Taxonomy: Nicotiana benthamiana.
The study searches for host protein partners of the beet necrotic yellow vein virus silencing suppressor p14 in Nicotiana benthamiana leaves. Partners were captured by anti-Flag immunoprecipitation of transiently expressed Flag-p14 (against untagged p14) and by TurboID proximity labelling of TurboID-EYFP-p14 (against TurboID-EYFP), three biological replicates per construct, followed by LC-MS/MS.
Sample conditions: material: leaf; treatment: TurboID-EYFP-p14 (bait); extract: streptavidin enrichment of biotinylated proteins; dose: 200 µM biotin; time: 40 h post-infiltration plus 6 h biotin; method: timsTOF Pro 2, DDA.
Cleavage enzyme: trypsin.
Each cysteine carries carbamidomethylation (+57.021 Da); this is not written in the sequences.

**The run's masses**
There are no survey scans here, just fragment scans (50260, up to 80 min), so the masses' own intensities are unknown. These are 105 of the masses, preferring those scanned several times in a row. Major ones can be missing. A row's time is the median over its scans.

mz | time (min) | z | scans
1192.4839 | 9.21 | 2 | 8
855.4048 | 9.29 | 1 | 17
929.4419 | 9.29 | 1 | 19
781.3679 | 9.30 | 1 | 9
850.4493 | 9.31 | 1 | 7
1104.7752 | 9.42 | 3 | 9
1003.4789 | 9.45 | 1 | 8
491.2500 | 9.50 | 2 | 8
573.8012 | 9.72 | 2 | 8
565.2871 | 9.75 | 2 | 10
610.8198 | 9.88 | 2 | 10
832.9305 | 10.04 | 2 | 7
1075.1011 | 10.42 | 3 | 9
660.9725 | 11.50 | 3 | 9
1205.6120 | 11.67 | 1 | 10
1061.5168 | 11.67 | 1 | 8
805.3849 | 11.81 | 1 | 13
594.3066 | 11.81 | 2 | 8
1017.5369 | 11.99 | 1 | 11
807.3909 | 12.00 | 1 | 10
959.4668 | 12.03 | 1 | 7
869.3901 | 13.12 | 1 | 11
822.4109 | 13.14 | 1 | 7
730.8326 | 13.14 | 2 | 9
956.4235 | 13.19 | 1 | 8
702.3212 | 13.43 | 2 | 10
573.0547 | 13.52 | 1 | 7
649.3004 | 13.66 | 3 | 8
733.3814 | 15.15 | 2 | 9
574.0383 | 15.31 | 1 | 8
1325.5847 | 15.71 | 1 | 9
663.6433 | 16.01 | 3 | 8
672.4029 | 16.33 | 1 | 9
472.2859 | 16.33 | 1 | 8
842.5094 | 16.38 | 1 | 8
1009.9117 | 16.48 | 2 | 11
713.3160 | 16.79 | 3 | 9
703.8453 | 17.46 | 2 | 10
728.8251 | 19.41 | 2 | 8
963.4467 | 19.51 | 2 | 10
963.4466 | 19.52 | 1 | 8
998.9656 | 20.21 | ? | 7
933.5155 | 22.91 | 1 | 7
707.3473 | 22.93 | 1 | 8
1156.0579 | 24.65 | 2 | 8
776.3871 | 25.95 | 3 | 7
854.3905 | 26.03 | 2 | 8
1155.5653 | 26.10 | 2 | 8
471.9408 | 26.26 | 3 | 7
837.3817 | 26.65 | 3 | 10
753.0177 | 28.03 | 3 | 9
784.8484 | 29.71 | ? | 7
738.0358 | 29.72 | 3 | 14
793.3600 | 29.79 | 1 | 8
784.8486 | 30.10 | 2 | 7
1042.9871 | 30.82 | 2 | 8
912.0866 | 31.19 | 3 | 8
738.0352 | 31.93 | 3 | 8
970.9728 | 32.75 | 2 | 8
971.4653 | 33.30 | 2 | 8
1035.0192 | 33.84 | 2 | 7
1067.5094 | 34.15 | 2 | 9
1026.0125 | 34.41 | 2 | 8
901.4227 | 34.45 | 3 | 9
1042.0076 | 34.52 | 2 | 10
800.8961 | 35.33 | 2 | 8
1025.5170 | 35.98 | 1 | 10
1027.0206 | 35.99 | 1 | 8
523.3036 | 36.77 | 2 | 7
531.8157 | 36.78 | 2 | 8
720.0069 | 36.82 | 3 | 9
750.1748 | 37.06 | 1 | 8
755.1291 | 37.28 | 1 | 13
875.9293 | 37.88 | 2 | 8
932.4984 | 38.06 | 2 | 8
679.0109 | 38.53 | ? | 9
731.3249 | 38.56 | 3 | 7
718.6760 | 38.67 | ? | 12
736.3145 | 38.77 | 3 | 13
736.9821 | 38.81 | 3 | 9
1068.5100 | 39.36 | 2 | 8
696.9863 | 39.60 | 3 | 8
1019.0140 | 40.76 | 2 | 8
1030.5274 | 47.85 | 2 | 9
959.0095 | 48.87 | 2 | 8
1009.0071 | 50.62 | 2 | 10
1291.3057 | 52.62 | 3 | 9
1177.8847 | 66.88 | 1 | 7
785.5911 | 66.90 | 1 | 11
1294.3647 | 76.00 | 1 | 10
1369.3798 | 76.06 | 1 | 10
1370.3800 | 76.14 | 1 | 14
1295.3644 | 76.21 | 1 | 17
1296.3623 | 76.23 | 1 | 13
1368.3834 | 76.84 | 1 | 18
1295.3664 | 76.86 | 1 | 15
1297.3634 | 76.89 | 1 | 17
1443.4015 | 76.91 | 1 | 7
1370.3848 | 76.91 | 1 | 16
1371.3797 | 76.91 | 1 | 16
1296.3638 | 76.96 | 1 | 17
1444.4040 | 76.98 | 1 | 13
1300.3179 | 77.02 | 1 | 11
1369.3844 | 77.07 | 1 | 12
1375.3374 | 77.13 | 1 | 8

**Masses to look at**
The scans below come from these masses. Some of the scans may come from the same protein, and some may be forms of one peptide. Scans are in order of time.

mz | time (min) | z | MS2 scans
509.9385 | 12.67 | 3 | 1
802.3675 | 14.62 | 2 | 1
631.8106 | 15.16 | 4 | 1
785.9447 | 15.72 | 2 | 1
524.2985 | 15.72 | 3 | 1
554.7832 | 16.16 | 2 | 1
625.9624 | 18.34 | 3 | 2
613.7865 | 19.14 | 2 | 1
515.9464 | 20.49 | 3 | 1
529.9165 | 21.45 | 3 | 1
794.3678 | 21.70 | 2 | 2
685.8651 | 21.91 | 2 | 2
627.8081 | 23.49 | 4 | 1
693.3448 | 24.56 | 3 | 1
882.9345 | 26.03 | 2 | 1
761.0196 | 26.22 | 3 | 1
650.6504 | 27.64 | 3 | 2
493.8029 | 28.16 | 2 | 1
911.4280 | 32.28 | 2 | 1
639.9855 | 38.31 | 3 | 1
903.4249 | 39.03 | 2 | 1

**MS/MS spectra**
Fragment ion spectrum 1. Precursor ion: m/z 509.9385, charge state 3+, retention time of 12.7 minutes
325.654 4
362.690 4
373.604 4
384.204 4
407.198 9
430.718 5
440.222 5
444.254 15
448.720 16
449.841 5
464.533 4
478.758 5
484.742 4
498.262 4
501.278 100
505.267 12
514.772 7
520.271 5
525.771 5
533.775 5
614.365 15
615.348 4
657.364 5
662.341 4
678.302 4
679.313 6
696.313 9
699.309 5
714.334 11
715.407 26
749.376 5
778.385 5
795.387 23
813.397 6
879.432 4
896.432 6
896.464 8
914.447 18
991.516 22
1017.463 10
Candidates:
* EPKEETVTLGPATR (probable, 90%)
From: 40S ribosomal protein S14-2 (LOC104234655, A0A1U7X6S8, Nicotiana sylvestris)
What each peak is: 407.198 [b7++]; 444.254 [y4]; 448.720 [b8-H2O++]; 501.278 [y5]; 505.267 [b9-H2O++]; 533.775 [b10-H2O++]; 614.365 [y6]; 696.313 [b6-H2O]; 714.334 [b6]; 715.407 [y7]; 795.387 [b7-H2O]; 813.397 [b7]; 896.432 [b8-H2O]; 914.447 [b8]

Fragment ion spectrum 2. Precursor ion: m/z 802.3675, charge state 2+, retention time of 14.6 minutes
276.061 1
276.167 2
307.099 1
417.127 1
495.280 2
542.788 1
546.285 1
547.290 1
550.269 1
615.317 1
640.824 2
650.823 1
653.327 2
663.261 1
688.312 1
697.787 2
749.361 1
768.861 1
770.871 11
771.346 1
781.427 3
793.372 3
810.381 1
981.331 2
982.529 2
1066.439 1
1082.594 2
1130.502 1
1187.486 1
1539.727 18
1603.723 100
Candidates:
* SGDDM[Oxidation]TSLKDYVTR (probable, 90%)
From: a variant or close relative of Heat shock cognate protein 80-like (LOC104215281, A0A1U7VN87, Nicotiana sylvestris)
What each peak is: 276.167 [y2]; 615.317 [y10++]; 653.327 [y5]; 781.427 [y6]; 793.372 [precursor-H2O++]; 1066.439 [b10]; 1082.594 [y9]

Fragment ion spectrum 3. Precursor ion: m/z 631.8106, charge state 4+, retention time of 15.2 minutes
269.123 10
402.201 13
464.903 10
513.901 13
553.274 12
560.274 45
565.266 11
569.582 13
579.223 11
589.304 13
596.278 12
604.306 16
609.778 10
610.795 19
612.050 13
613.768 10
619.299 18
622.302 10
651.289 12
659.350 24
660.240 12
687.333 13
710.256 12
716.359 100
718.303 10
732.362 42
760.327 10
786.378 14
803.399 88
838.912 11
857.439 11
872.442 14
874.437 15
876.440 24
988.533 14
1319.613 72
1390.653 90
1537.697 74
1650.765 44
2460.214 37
Candidates:
* VKADRDESSPYAAM[Oxidation]LAAQDVSQR (probable, 90%)
From: 40S ribosomal protein S14-2 (LOC104234655, A0A1U7X6S8, Nicotiana sylvestris)
What each peak is: 402.201 [y7++]; 604.306 [y5]; 687.333 [b13-NH3++]; 732.362 [y6]; 786.378 [y7-NH3]; 803.399 [y7]; 874.437 [y8]; 1319.613 [b12]; 1390.653 [b13]; 1537.697 [b14]; 1650.765 [b15]

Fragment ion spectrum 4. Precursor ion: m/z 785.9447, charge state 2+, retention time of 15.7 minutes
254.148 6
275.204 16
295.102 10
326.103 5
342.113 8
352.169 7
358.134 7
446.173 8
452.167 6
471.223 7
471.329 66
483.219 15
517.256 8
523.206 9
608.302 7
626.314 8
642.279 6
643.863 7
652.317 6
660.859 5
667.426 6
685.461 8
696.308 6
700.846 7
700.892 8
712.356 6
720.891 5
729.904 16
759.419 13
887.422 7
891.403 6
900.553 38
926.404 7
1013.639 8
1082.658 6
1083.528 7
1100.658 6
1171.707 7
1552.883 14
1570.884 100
Candidates:
* LGNDASISQTIPVKK (secure, 99%)
From: Uncharacterized protein LOC104211372 (LOC104211372, A0A1U7V165, Nicotiana sylvestris)
What each peak is: 275.204 [y2]; 358.134 [int(GNDA)]; 471.223 [b5]; 471.329 [y4]; 643.863 [y12++]; 685.461 [y6]; 700.892 [y13++]; 720.891 [y14-NH3++]; 900.553 [y8]; 1013.639 [y9]; 1082.658 [y10-H2O]; 1083.528 [b11-NH3]; 1100.658 [y10]; 1171.707 [y11]; 1570.884 [precursor]

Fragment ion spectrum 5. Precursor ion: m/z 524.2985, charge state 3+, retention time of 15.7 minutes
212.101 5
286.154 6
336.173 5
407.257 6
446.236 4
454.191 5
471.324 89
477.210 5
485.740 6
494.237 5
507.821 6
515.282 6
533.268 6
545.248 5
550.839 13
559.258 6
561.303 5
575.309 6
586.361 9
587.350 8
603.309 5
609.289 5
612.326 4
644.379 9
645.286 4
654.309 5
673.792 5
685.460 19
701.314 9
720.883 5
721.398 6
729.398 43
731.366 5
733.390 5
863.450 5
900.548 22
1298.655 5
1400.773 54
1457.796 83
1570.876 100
The same neutral mass as scan 4, at another charge and at about the same time. Recurring here: that scan's y4, y6 and y8.
Candidates:
* LGNDASISQTIPVKK (secure, 99%)
From: Uncharacterized protein LOC104211372 (LOC104211372, A0A1U7V165, Nicotiana sylvestris)
What each peak is: 407.257 [y7++]; 454.191 [b5-NH3]; 471.324 [y4]; 550.839 [y10++]; 586.361 [y11++]; 654.309 [b7-NH3]; 685.460 [y6]; 720.883 [y14-NH3++]; 729.398 [y14++]; 900.548 [y8]; 1400.773 [y13]; 1457.796 [y14]; 1570.876 [precursor]

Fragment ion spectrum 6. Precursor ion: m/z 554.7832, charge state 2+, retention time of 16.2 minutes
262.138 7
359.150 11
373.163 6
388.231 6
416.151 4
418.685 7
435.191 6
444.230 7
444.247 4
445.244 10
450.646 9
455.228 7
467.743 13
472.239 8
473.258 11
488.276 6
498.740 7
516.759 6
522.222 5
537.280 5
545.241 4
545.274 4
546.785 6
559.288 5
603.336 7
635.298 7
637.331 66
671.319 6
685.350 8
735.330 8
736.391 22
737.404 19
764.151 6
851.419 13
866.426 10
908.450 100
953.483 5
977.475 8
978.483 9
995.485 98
Candidates:
* ISGDVYEGIR (secure, 99%)
From: 3-hydroxyisobutyryl-CoA hydrolase (LOC104224080, A0A1U7W9Q9, Nicotiana sylvestris)
What each peak is: 444.247 [a5]; 472.239 [b5]; 635.298 [b6]; 637.331 [y5]; 736.391 [y6]; 851.419 [y7]; 908.450 [y8]; 977.475 [y9-H2O]; 978.483 [y9-H2O iso1]; 995.485 [y9]

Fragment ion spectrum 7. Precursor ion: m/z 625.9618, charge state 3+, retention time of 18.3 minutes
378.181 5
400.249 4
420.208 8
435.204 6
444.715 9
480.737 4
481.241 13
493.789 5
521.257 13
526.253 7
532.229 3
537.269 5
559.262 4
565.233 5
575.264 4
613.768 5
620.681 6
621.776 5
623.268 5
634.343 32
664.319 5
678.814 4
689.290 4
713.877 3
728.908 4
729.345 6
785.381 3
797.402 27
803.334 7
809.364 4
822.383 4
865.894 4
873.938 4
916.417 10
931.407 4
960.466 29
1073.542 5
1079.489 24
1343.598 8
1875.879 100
Candidates:
* MKEGQNDIYYITGESK (probable, 90%)
From: Heat shock cognate protein 80-like (LOC104215281, A0A1U7VN87, Nicotiana sylvestris)
What each peak is: 420.208 [y4]; 480.737 [y8++]; 521.257 [y5]; 621.776 [b10++]; 634.343 [y6]; 797.402 [y7]; 803.334 [b7]; 916.417 [b8]; 960.466 [y8]; 1073.542 [y9]; 1079.489 [b9]; 1875.879 [precursor]

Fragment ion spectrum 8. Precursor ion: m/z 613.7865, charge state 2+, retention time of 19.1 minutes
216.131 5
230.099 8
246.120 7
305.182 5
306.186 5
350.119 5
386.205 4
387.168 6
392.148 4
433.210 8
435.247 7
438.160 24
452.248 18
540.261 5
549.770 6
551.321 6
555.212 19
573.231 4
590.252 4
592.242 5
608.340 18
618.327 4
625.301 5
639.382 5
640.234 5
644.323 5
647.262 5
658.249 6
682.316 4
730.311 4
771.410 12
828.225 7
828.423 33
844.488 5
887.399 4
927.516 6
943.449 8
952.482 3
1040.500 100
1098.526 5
Candidates: no peptide assigned

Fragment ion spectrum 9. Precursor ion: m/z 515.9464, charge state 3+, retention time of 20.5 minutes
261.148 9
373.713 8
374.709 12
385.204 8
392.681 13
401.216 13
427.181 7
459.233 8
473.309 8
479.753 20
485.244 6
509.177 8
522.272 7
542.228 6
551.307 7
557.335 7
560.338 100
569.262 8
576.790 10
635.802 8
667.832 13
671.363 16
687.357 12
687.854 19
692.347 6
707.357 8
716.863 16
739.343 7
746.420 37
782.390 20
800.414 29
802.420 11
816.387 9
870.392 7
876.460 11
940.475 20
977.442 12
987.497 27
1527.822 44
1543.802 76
Candidates:
* IKEVSNEWSLVNK (secure, 99%)
From: Heat shock cognate protein 80-like (LOC104215281, A0A1U7VN87, Nicotiana sylvestris)
What each peak is: 373.713 [y6++]; 473.309 [y4]; 485.244 [b8-NH3++]; 557.335 [b5]; 560.338 [y5]; 671.363 [b6]; 716.863 [y12++]; 746.420 [y6]; 782.390 [b7-H2O]; 800.414 [b7]

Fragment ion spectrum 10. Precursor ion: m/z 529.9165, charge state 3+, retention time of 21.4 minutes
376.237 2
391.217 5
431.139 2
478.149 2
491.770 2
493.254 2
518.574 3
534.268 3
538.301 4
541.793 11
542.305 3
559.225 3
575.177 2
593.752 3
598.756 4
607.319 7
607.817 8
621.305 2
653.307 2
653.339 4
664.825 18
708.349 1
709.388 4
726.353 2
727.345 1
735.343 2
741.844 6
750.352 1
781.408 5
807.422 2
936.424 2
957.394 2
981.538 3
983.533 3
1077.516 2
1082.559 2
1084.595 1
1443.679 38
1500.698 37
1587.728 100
Candidates:
* SGDDMTSLKDYVTR (secure, 99%)
From: a variant or close relative of Heat shock cognate protein 80-like (LOC104215281, A0A1U7VN87, Nicotiana sylvestris)
What each peak is: 391.217 [y6++]; 538.301 [y4]; 541.793 [y9++]; 607.319 [y10++]; 607.817 [y10++ iso1]; 664.825 [y11++]; 741.844 [y13-H2O++]; 781.408 [y6]; 981.538 [y8]; 1443.679 [y12]; 1500.698 [y13]; 1587.728 [precursor]

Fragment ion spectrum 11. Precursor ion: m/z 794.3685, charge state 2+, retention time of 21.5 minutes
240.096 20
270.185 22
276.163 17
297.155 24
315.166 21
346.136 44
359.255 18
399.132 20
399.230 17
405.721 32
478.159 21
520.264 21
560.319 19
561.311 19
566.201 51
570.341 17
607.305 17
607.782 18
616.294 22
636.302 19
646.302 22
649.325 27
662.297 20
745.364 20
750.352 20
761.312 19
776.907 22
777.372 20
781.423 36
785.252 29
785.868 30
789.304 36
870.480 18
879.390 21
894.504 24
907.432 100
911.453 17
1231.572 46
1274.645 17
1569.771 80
Against scan 2, the neutral mass is about 16.00 Da lighter. The peaks in common include scan 2's y2 and y6. Moved by the same mass, divided by the ion's charge: that scan's y10++ to 607.305.
Candidates:
* SGDDMTSLKDYVTR (probable, 90%)
From: a variant or close relative of Heat shock cognate protein 80-like (LOC104215281, A0A1U7VN87, Nicotiana sylvestris)
What each peak is: 276.163 [y2]; 607.305 [y10++]; 636.302 [y5-NH3]; 781.423 [y6]; 785.868 [precursor-NH3++]; 789.304 [b8-H2O]; 894.504 [y7]

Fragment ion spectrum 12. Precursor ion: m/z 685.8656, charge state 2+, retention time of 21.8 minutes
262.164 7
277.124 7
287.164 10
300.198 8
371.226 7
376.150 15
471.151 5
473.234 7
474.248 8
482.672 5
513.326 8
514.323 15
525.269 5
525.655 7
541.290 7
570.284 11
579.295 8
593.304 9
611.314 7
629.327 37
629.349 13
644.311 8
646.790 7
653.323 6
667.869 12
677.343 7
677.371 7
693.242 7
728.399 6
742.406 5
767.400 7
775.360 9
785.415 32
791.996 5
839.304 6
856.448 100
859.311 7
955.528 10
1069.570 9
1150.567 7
Candidates:
* LSTNVAGVPLDER (secure, 99%)
From: 4-(cytidine 5'-diphospho)-2-C-methyl-D-erythritol kinase (LOC104240575, A0A1U7Y4L8, Nicotiana sylvestris)
What each peak is: 611.314 [y5-H2O]; 629.327 [y5]; 677.343 [precursor-NH3++]; 728.399 [y6]; 742.406 [b8]; 767.400 [y7-H2O]; 785.415 [y7]; 856.448 [y8]; 955.528 [y9]; 1069.570 [y10]

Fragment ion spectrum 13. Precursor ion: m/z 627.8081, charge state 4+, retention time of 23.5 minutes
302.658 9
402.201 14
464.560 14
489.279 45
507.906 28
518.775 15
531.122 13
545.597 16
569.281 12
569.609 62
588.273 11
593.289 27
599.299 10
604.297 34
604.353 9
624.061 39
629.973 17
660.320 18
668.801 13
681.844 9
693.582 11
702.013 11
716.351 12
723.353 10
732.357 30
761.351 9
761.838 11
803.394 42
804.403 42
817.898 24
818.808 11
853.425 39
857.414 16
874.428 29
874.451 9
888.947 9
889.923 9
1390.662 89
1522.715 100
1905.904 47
Against scan 3, the neutral mass is about 16.01 Da lighter. Shared peaks include that scan's b13, y5, y6, y7, y7++ and y8.
Candidates:
* VKADRDESSPYAAMLAAQDVSQR (probable, 90%)
From: 40S ribosomal protein S14-2 (LOC104234655, A0A1U7X6S8, Nicotiana sylvestris)
What each peak is: 302.658 [y5++]; 402.201 [y7++]; 489.279 [y4]; 507.906 [b14+++]; 545.597 [b15+++]; 569.281 [b16+++]; 604.297 [y5]; 660.320 [b12++]; 732.357 [y6]; 761.351 [b14++]; 803.394 [y7]; 804.403 [y15++]; 817.898 [b15++]; 853.425 [b16++]; 857.414 [y8-NH3]; 874.428 [y8]; 888.947 [b17++]; 1390.662 [b13]

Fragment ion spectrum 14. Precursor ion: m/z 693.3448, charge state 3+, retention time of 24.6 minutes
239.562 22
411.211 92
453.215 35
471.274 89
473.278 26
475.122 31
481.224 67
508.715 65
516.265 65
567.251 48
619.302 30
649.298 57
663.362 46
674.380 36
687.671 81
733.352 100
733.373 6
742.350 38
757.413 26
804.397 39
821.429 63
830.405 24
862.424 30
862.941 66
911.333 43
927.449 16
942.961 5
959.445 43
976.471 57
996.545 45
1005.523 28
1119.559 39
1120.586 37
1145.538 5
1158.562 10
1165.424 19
Candidates:
* KTM[Oxidation]EINPENAIM[Oxidation]EELRK (probable, 90%)
From: Heat shock cognate protein 80-like (LOC104215281, A0A1U7VN87, Nicotiana sylvestris)
What each peak is: 411.211 [y6++]; 674.380 [y5]; 687.671 [precursor-NH3+++]; 733.352 [b6]; 757.413 [y6-CH4SO]; 830.405 [b7]; 959.445 [b8]

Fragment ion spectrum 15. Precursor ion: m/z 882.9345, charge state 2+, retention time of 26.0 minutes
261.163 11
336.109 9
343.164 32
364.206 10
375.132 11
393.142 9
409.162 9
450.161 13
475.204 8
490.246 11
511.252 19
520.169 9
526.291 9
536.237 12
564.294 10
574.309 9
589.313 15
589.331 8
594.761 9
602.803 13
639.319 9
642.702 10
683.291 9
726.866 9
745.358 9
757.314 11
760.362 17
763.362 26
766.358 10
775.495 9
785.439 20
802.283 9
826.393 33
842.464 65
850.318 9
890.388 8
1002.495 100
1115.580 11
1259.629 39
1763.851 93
Candidates:
* INDYGSLCGPVVDEVK (probable, 90%)
From: Uncharacterized protein LOC104211372 (LOC104211372, A0A1U7V165, Nicotiana sylvestris)
What each peak is: 343.164 [b3]; 393.142 [int(NDY)]; 450.161 [int(NDYG)]; 490.246 [y4]; 589.313 [y5]; 745.358 [b7-H2O]; 760.362 [y14-H2O++]; 763.362 [b7]; 785.439 [y7]; 826.393 [y15++]; 842.464 [y8]; 1002.495 [y9]; 1115.580 [y10]; 1259.629 [y12]

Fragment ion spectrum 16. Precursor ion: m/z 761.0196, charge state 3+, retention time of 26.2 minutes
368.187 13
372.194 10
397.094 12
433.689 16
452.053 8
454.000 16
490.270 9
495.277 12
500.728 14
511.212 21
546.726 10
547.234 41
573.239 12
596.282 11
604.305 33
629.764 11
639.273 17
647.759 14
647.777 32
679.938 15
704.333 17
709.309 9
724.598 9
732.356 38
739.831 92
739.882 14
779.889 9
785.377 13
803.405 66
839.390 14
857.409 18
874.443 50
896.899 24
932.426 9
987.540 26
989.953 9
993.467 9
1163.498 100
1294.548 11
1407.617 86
Relative to scan 13, this peptide measures about 227.17 Da lighter. Recurring here: that scan's y5, y6, y7 and y8. Shifted by that mass, divided by the ion's charge: that scan's b12++ to 546.726 (b10++ here), b13 to 1163.498 (b11 here), b14++ to 647.777 (b12++ here), b16++ to 739.831 (b14++ here).
Candidates:
* ADRDESSPYAAMLAAQDVSQR (secure, 99%)
From: 40S ribosomal protein S14-2 (LOC104234655, A0A1U7X6S8, Nicotiana sylvestris)
What each peak is: 372.194 [y3-H2O]; 511.212 [b9++]; 546.726 [b10++]; 573.239 [b11-H2O++]; 604.305 [y5]; 639.273 [b12-NH3++]; 647.777 [b12++]; 732.356 [y6]; 739.831 [b14++]; 785.377 [y7-H2O]; 803.405 [y7]; 839.390 [b16++]; 857.409 [y8-NH3]; 874.443 [y8]; 896.899 [b17++]; 987.540 [y9]; 989.953 [b19++]; 1163.498 [b11]; 1294.548 [b12]; 1407.617 [b13]

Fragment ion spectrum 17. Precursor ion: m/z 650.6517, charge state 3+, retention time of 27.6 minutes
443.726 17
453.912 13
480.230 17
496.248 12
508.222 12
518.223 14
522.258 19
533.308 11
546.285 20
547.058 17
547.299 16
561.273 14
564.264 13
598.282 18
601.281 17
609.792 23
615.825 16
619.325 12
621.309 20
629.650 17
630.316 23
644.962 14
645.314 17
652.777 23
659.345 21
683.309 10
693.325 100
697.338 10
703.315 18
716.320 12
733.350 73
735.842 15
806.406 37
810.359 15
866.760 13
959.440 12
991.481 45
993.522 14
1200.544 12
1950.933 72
Candidates:
* KTM[Oxidation]EINPENAIM[Oxidation]EELR (probable, 90%)
From: Heat shock cognate protein 80-like (LOC104215281, A0A1U7VN87, Nicotiana sylvestris)
What each peak is: 480.230 [b8++]; 496.248 [y8++]; 546.285 [y4]; 564.264 [b10-NH3++]; 644.962 [precursor-NH3+++]; 693.325 [y5]; 716.320 [b6-NH3]; 733.350 [b6]; 806.406 [y6]; 959.440 [b8]; 991.481 [y8]; 1200.544 [y10-NH3]

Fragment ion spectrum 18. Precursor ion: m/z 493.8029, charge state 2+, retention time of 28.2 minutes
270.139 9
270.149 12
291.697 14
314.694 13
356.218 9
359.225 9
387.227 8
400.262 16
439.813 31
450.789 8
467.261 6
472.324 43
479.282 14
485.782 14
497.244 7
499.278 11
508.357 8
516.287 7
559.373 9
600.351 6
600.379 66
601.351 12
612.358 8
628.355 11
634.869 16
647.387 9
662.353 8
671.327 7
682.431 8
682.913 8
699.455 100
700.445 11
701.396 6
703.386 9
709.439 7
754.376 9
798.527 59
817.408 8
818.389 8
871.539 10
Candidates:
* STVVQLLAR (secure, 98%)
From: ABC transporter B family member 28 isoform X1 (LOC104235344, A0A1U7X5K4, Nicotiana sylvestris)
What each peak is: 270.149 [b3-H2O]; 387.227 [b4]; 472.324 [y4]; 600.379 [y5]; 628.355 [b6]; 682.431 [y6-NH3]; 699.455 [y6]; 798.527 [y7]

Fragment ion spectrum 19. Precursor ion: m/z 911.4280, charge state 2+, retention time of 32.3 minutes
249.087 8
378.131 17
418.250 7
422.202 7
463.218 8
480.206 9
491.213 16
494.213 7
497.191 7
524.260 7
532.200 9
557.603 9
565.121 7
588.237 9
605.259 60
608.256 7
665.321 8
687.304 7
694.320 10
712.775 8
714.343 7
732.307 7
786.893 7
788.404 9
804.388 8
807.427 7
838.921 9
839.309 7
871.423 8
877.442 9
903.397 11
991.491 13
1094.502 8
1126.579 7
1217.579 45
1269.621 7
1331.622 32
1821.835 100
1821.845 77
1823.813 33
Candidates:
* TM[Oxidation]EINPENAIM[Oxidation]EELR (probable, 90%)
From: Heat shock cognate protein 80-like (LOC104215281, A0A1U7VN87, Nicotiana sylvestris)
What each peak is: 249.087 [b2]; 378.131 [b3]; 463.218 [a4]; 491.213 [b4]; 588.237 [b5-NH3]; 605.259 [b5]; 714.343 [y12-NH3++]; 788.404 [y6-H2O]; 877.442 [y7]; 991.491 [y8]; 1217.579 [y10]; 1331.622 [y11]; 1821.835 [precursor]

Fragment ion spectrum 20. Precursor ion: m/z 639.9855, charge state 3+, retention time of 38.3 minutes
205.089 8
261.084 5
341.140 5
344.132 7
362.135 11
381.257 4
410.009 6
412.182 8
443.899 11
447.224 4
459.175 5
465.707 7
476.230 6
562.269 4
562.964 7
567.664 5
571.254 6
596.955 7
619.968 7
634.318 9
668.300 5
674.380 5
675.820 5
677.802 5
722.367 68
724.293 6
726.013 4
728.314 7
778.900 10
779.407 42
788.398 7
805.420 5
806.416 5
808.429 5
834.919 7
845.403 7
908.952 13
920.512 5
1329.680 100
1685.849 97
Candidates:
* TMEINPENAIMEELRK (probable, 90%)
From: Heat shock cognate protein 80-like (LOC104215281, A0A1U7VN87, Nicotiana sylvestris)
What each peak is: 344.132 [b3-H2O]; 362.135 [b3]; 412.182 [int(PENA)]; 571.254 [b5-H2O]; 634.318 [precursor-NH3+++]; 668.300 [b6-H2O]; 674.380 [y5]; 722.367 [y12++]; 778.900 [y13++]; 788.398 [y6-NH3]; 805.420 [y6]; 834.919 [y14-NH3++]; 908.952 [y15++]; 1329.680 [y11]; 1685.849 [y14]

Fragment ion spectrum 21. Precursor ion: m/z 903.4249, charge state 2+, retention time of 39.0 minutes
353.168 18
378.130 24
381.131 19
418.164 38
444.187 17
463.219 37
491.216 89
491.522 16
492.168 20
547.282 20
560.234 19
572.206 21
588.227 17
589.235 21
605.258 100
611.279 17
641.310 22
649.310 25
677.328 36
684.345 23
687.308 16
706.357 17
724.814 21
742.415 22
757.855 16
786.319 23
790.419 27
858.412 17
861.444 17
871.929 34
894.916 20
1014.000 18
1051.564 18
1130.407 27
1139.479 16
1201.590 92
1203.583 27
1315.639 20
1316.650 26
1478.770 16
Compared with scan 19, this peptide measures about 16.01 Da lighter. Shared peaks include scan 19's b3, b4 and b5. Shifted by that mass: scan 19's y7 to 861.444, y10 to 1201.590, y11 to 1315.639.
Candidates:
* TM[Oxidation]EINPENAIMEELR (probable, 90%)
From: Heat shock cognate protein 80-like (LOC104215281, A0A1U7VN87, Nicotiana sylvestris)
What each peak is: 378.130 [b3]; 463.219 [a4]; 491.216 [b4]; 588.227 [b5-NH3]; 605.258 [b5]; 649.310 [y11-H2O++]; 677.328 [y5]; 706.357 [y12-NH3++]; 790.419 [y6]; 861.444 [y7]; 894.916 [precursor-NH3++]; 1201.590 [y10]; 1315.639 [y11]; 1316.650 [y11 iso1]

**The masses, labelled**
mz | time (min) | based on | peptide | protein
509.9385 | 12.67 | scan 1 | EPKEETVTLGPATR | 40S ribosomal protein S14-2 (A0A1U7X6S8)
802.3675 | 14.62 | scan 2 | SGDDM[Oxidation]TSLKDYVTR | a variant or close relative of Heat shock cognate protein 80-like (A0A1U7VN87)
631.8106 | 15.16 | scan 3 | VKADRDESSPYAAM[Oxidation]LAAQDVSQR | 40S ribosomal protein S14-2 (A0A1U7X6S8)
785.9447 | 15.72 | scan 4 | LGNDASISQTIPVKK | Uncharacterized protein LOC104211372 (A0A1U7V165)
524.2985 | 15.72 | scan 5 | LGNDASISQTIPVKK | Uncharacterized protein LOC104211372 (A0A1U7V165)
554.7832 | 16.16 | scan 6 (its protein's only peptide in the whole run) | ISGDVYEGIR | 3-hydroxyisobutyryl-CoA hydrolase (A0A1U7W9Q9) (rests on one peptide)
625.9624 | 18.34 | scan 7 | MKEGQNDIYYITGESK | Heat shock cognate protein 80-like (A0A1U7VN87)
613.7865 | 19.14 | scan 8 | no label | -
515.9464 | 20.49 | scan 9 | IKEVSNEWSLVNK | Heat shock cognate protein 80-like (A0A1U7VN87)
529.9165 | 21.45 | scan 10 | SGDDMTSLKDYVTR | a variant or close relative of Heat shock cognate protein 80-like (A0A1U7VN87)
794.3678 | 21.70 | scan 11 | SGDDMTSLKDYVTR | a variant or close relative of Heat shock cognate protein 80-like (A0A1U7VN87)
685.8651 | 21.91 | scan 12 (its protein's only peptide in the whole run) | LSTNVAGVPLDER | 4-(cytidine 5'-diphospho)-2-C-methyl-D-erythritol kinase (A0A1U7Y4L8) (rests on one peptide)
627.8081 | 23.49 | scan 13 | VKADRDESSPYAAMLAAQDVSQR | 40S ribosomal protein S14-2 (A0A1U7X6S8)
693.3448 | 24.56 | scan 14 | KTM[Oxidation]EINPENAIM[Oxidation]EELRK | Heat shock cognate protein 80-like (A0A1U7VN87)
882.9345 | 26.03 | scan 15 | INDYGSLCGPVVDEVK | Uncharacterized protein LOC104211372 (A0A1U7V165)
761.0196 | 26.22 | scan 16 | ADRDESSPYAAMLAAQDVSQR | 40S ribosomal protein S14-2 (A0A1U7X6S8)
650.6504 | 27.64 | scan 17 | KTM[Oxidation]EINPENAIM[Oxidation]EELR | Heat shock cognate protein 80-like (A0A1U7VN87)
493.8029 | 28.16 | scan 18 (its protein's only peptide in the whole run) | STVVQLLAR | ABC transporter B family member 28 isoform X1 (A0A1U7X5K4) (rests on one peptide)
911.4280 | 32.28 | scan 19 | TM[Oxidation]EINPENAIM[Oxidation]EELR | Heat shock cognate protein 80-like (A0A1U7VN87)
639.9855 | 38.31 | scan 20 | TMEINPENAIMEELRK | Heat shock cognate protein 80-like (A0A1U7VN87)
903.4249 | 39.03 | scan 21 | TM[Oxidation]EINPENAIMEELR | Heat shock cognate protein 80-like (A0A1U7VN87)

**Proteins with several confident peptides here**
- Scans 1, 3, 13 and 16: 3 peptides of 40S ribosomal protein S14-2 (LOC104234655, A0A1U7X6S8, Nicotiana sylvestris). These scans cover residues 8-21 and 61-83 of its 150 residues.
- Scans 2, 7, 9, 10, 11, 14, 17, 19, 20 and 21: 7 peptides of Heat shock cognate protein 80-like (LOC104215281, A0A1U7VN87, Nicotiana sylvestris) or of its close relatives.
- Scans 4, 5 and 15: 2 peptides of Uncharacterized protein LOC104211372 (LOC104211372, A0A1U7V165, Nicotiana sylvestris). These scans cover residues 89-103 and 346-361 of its 366 residues.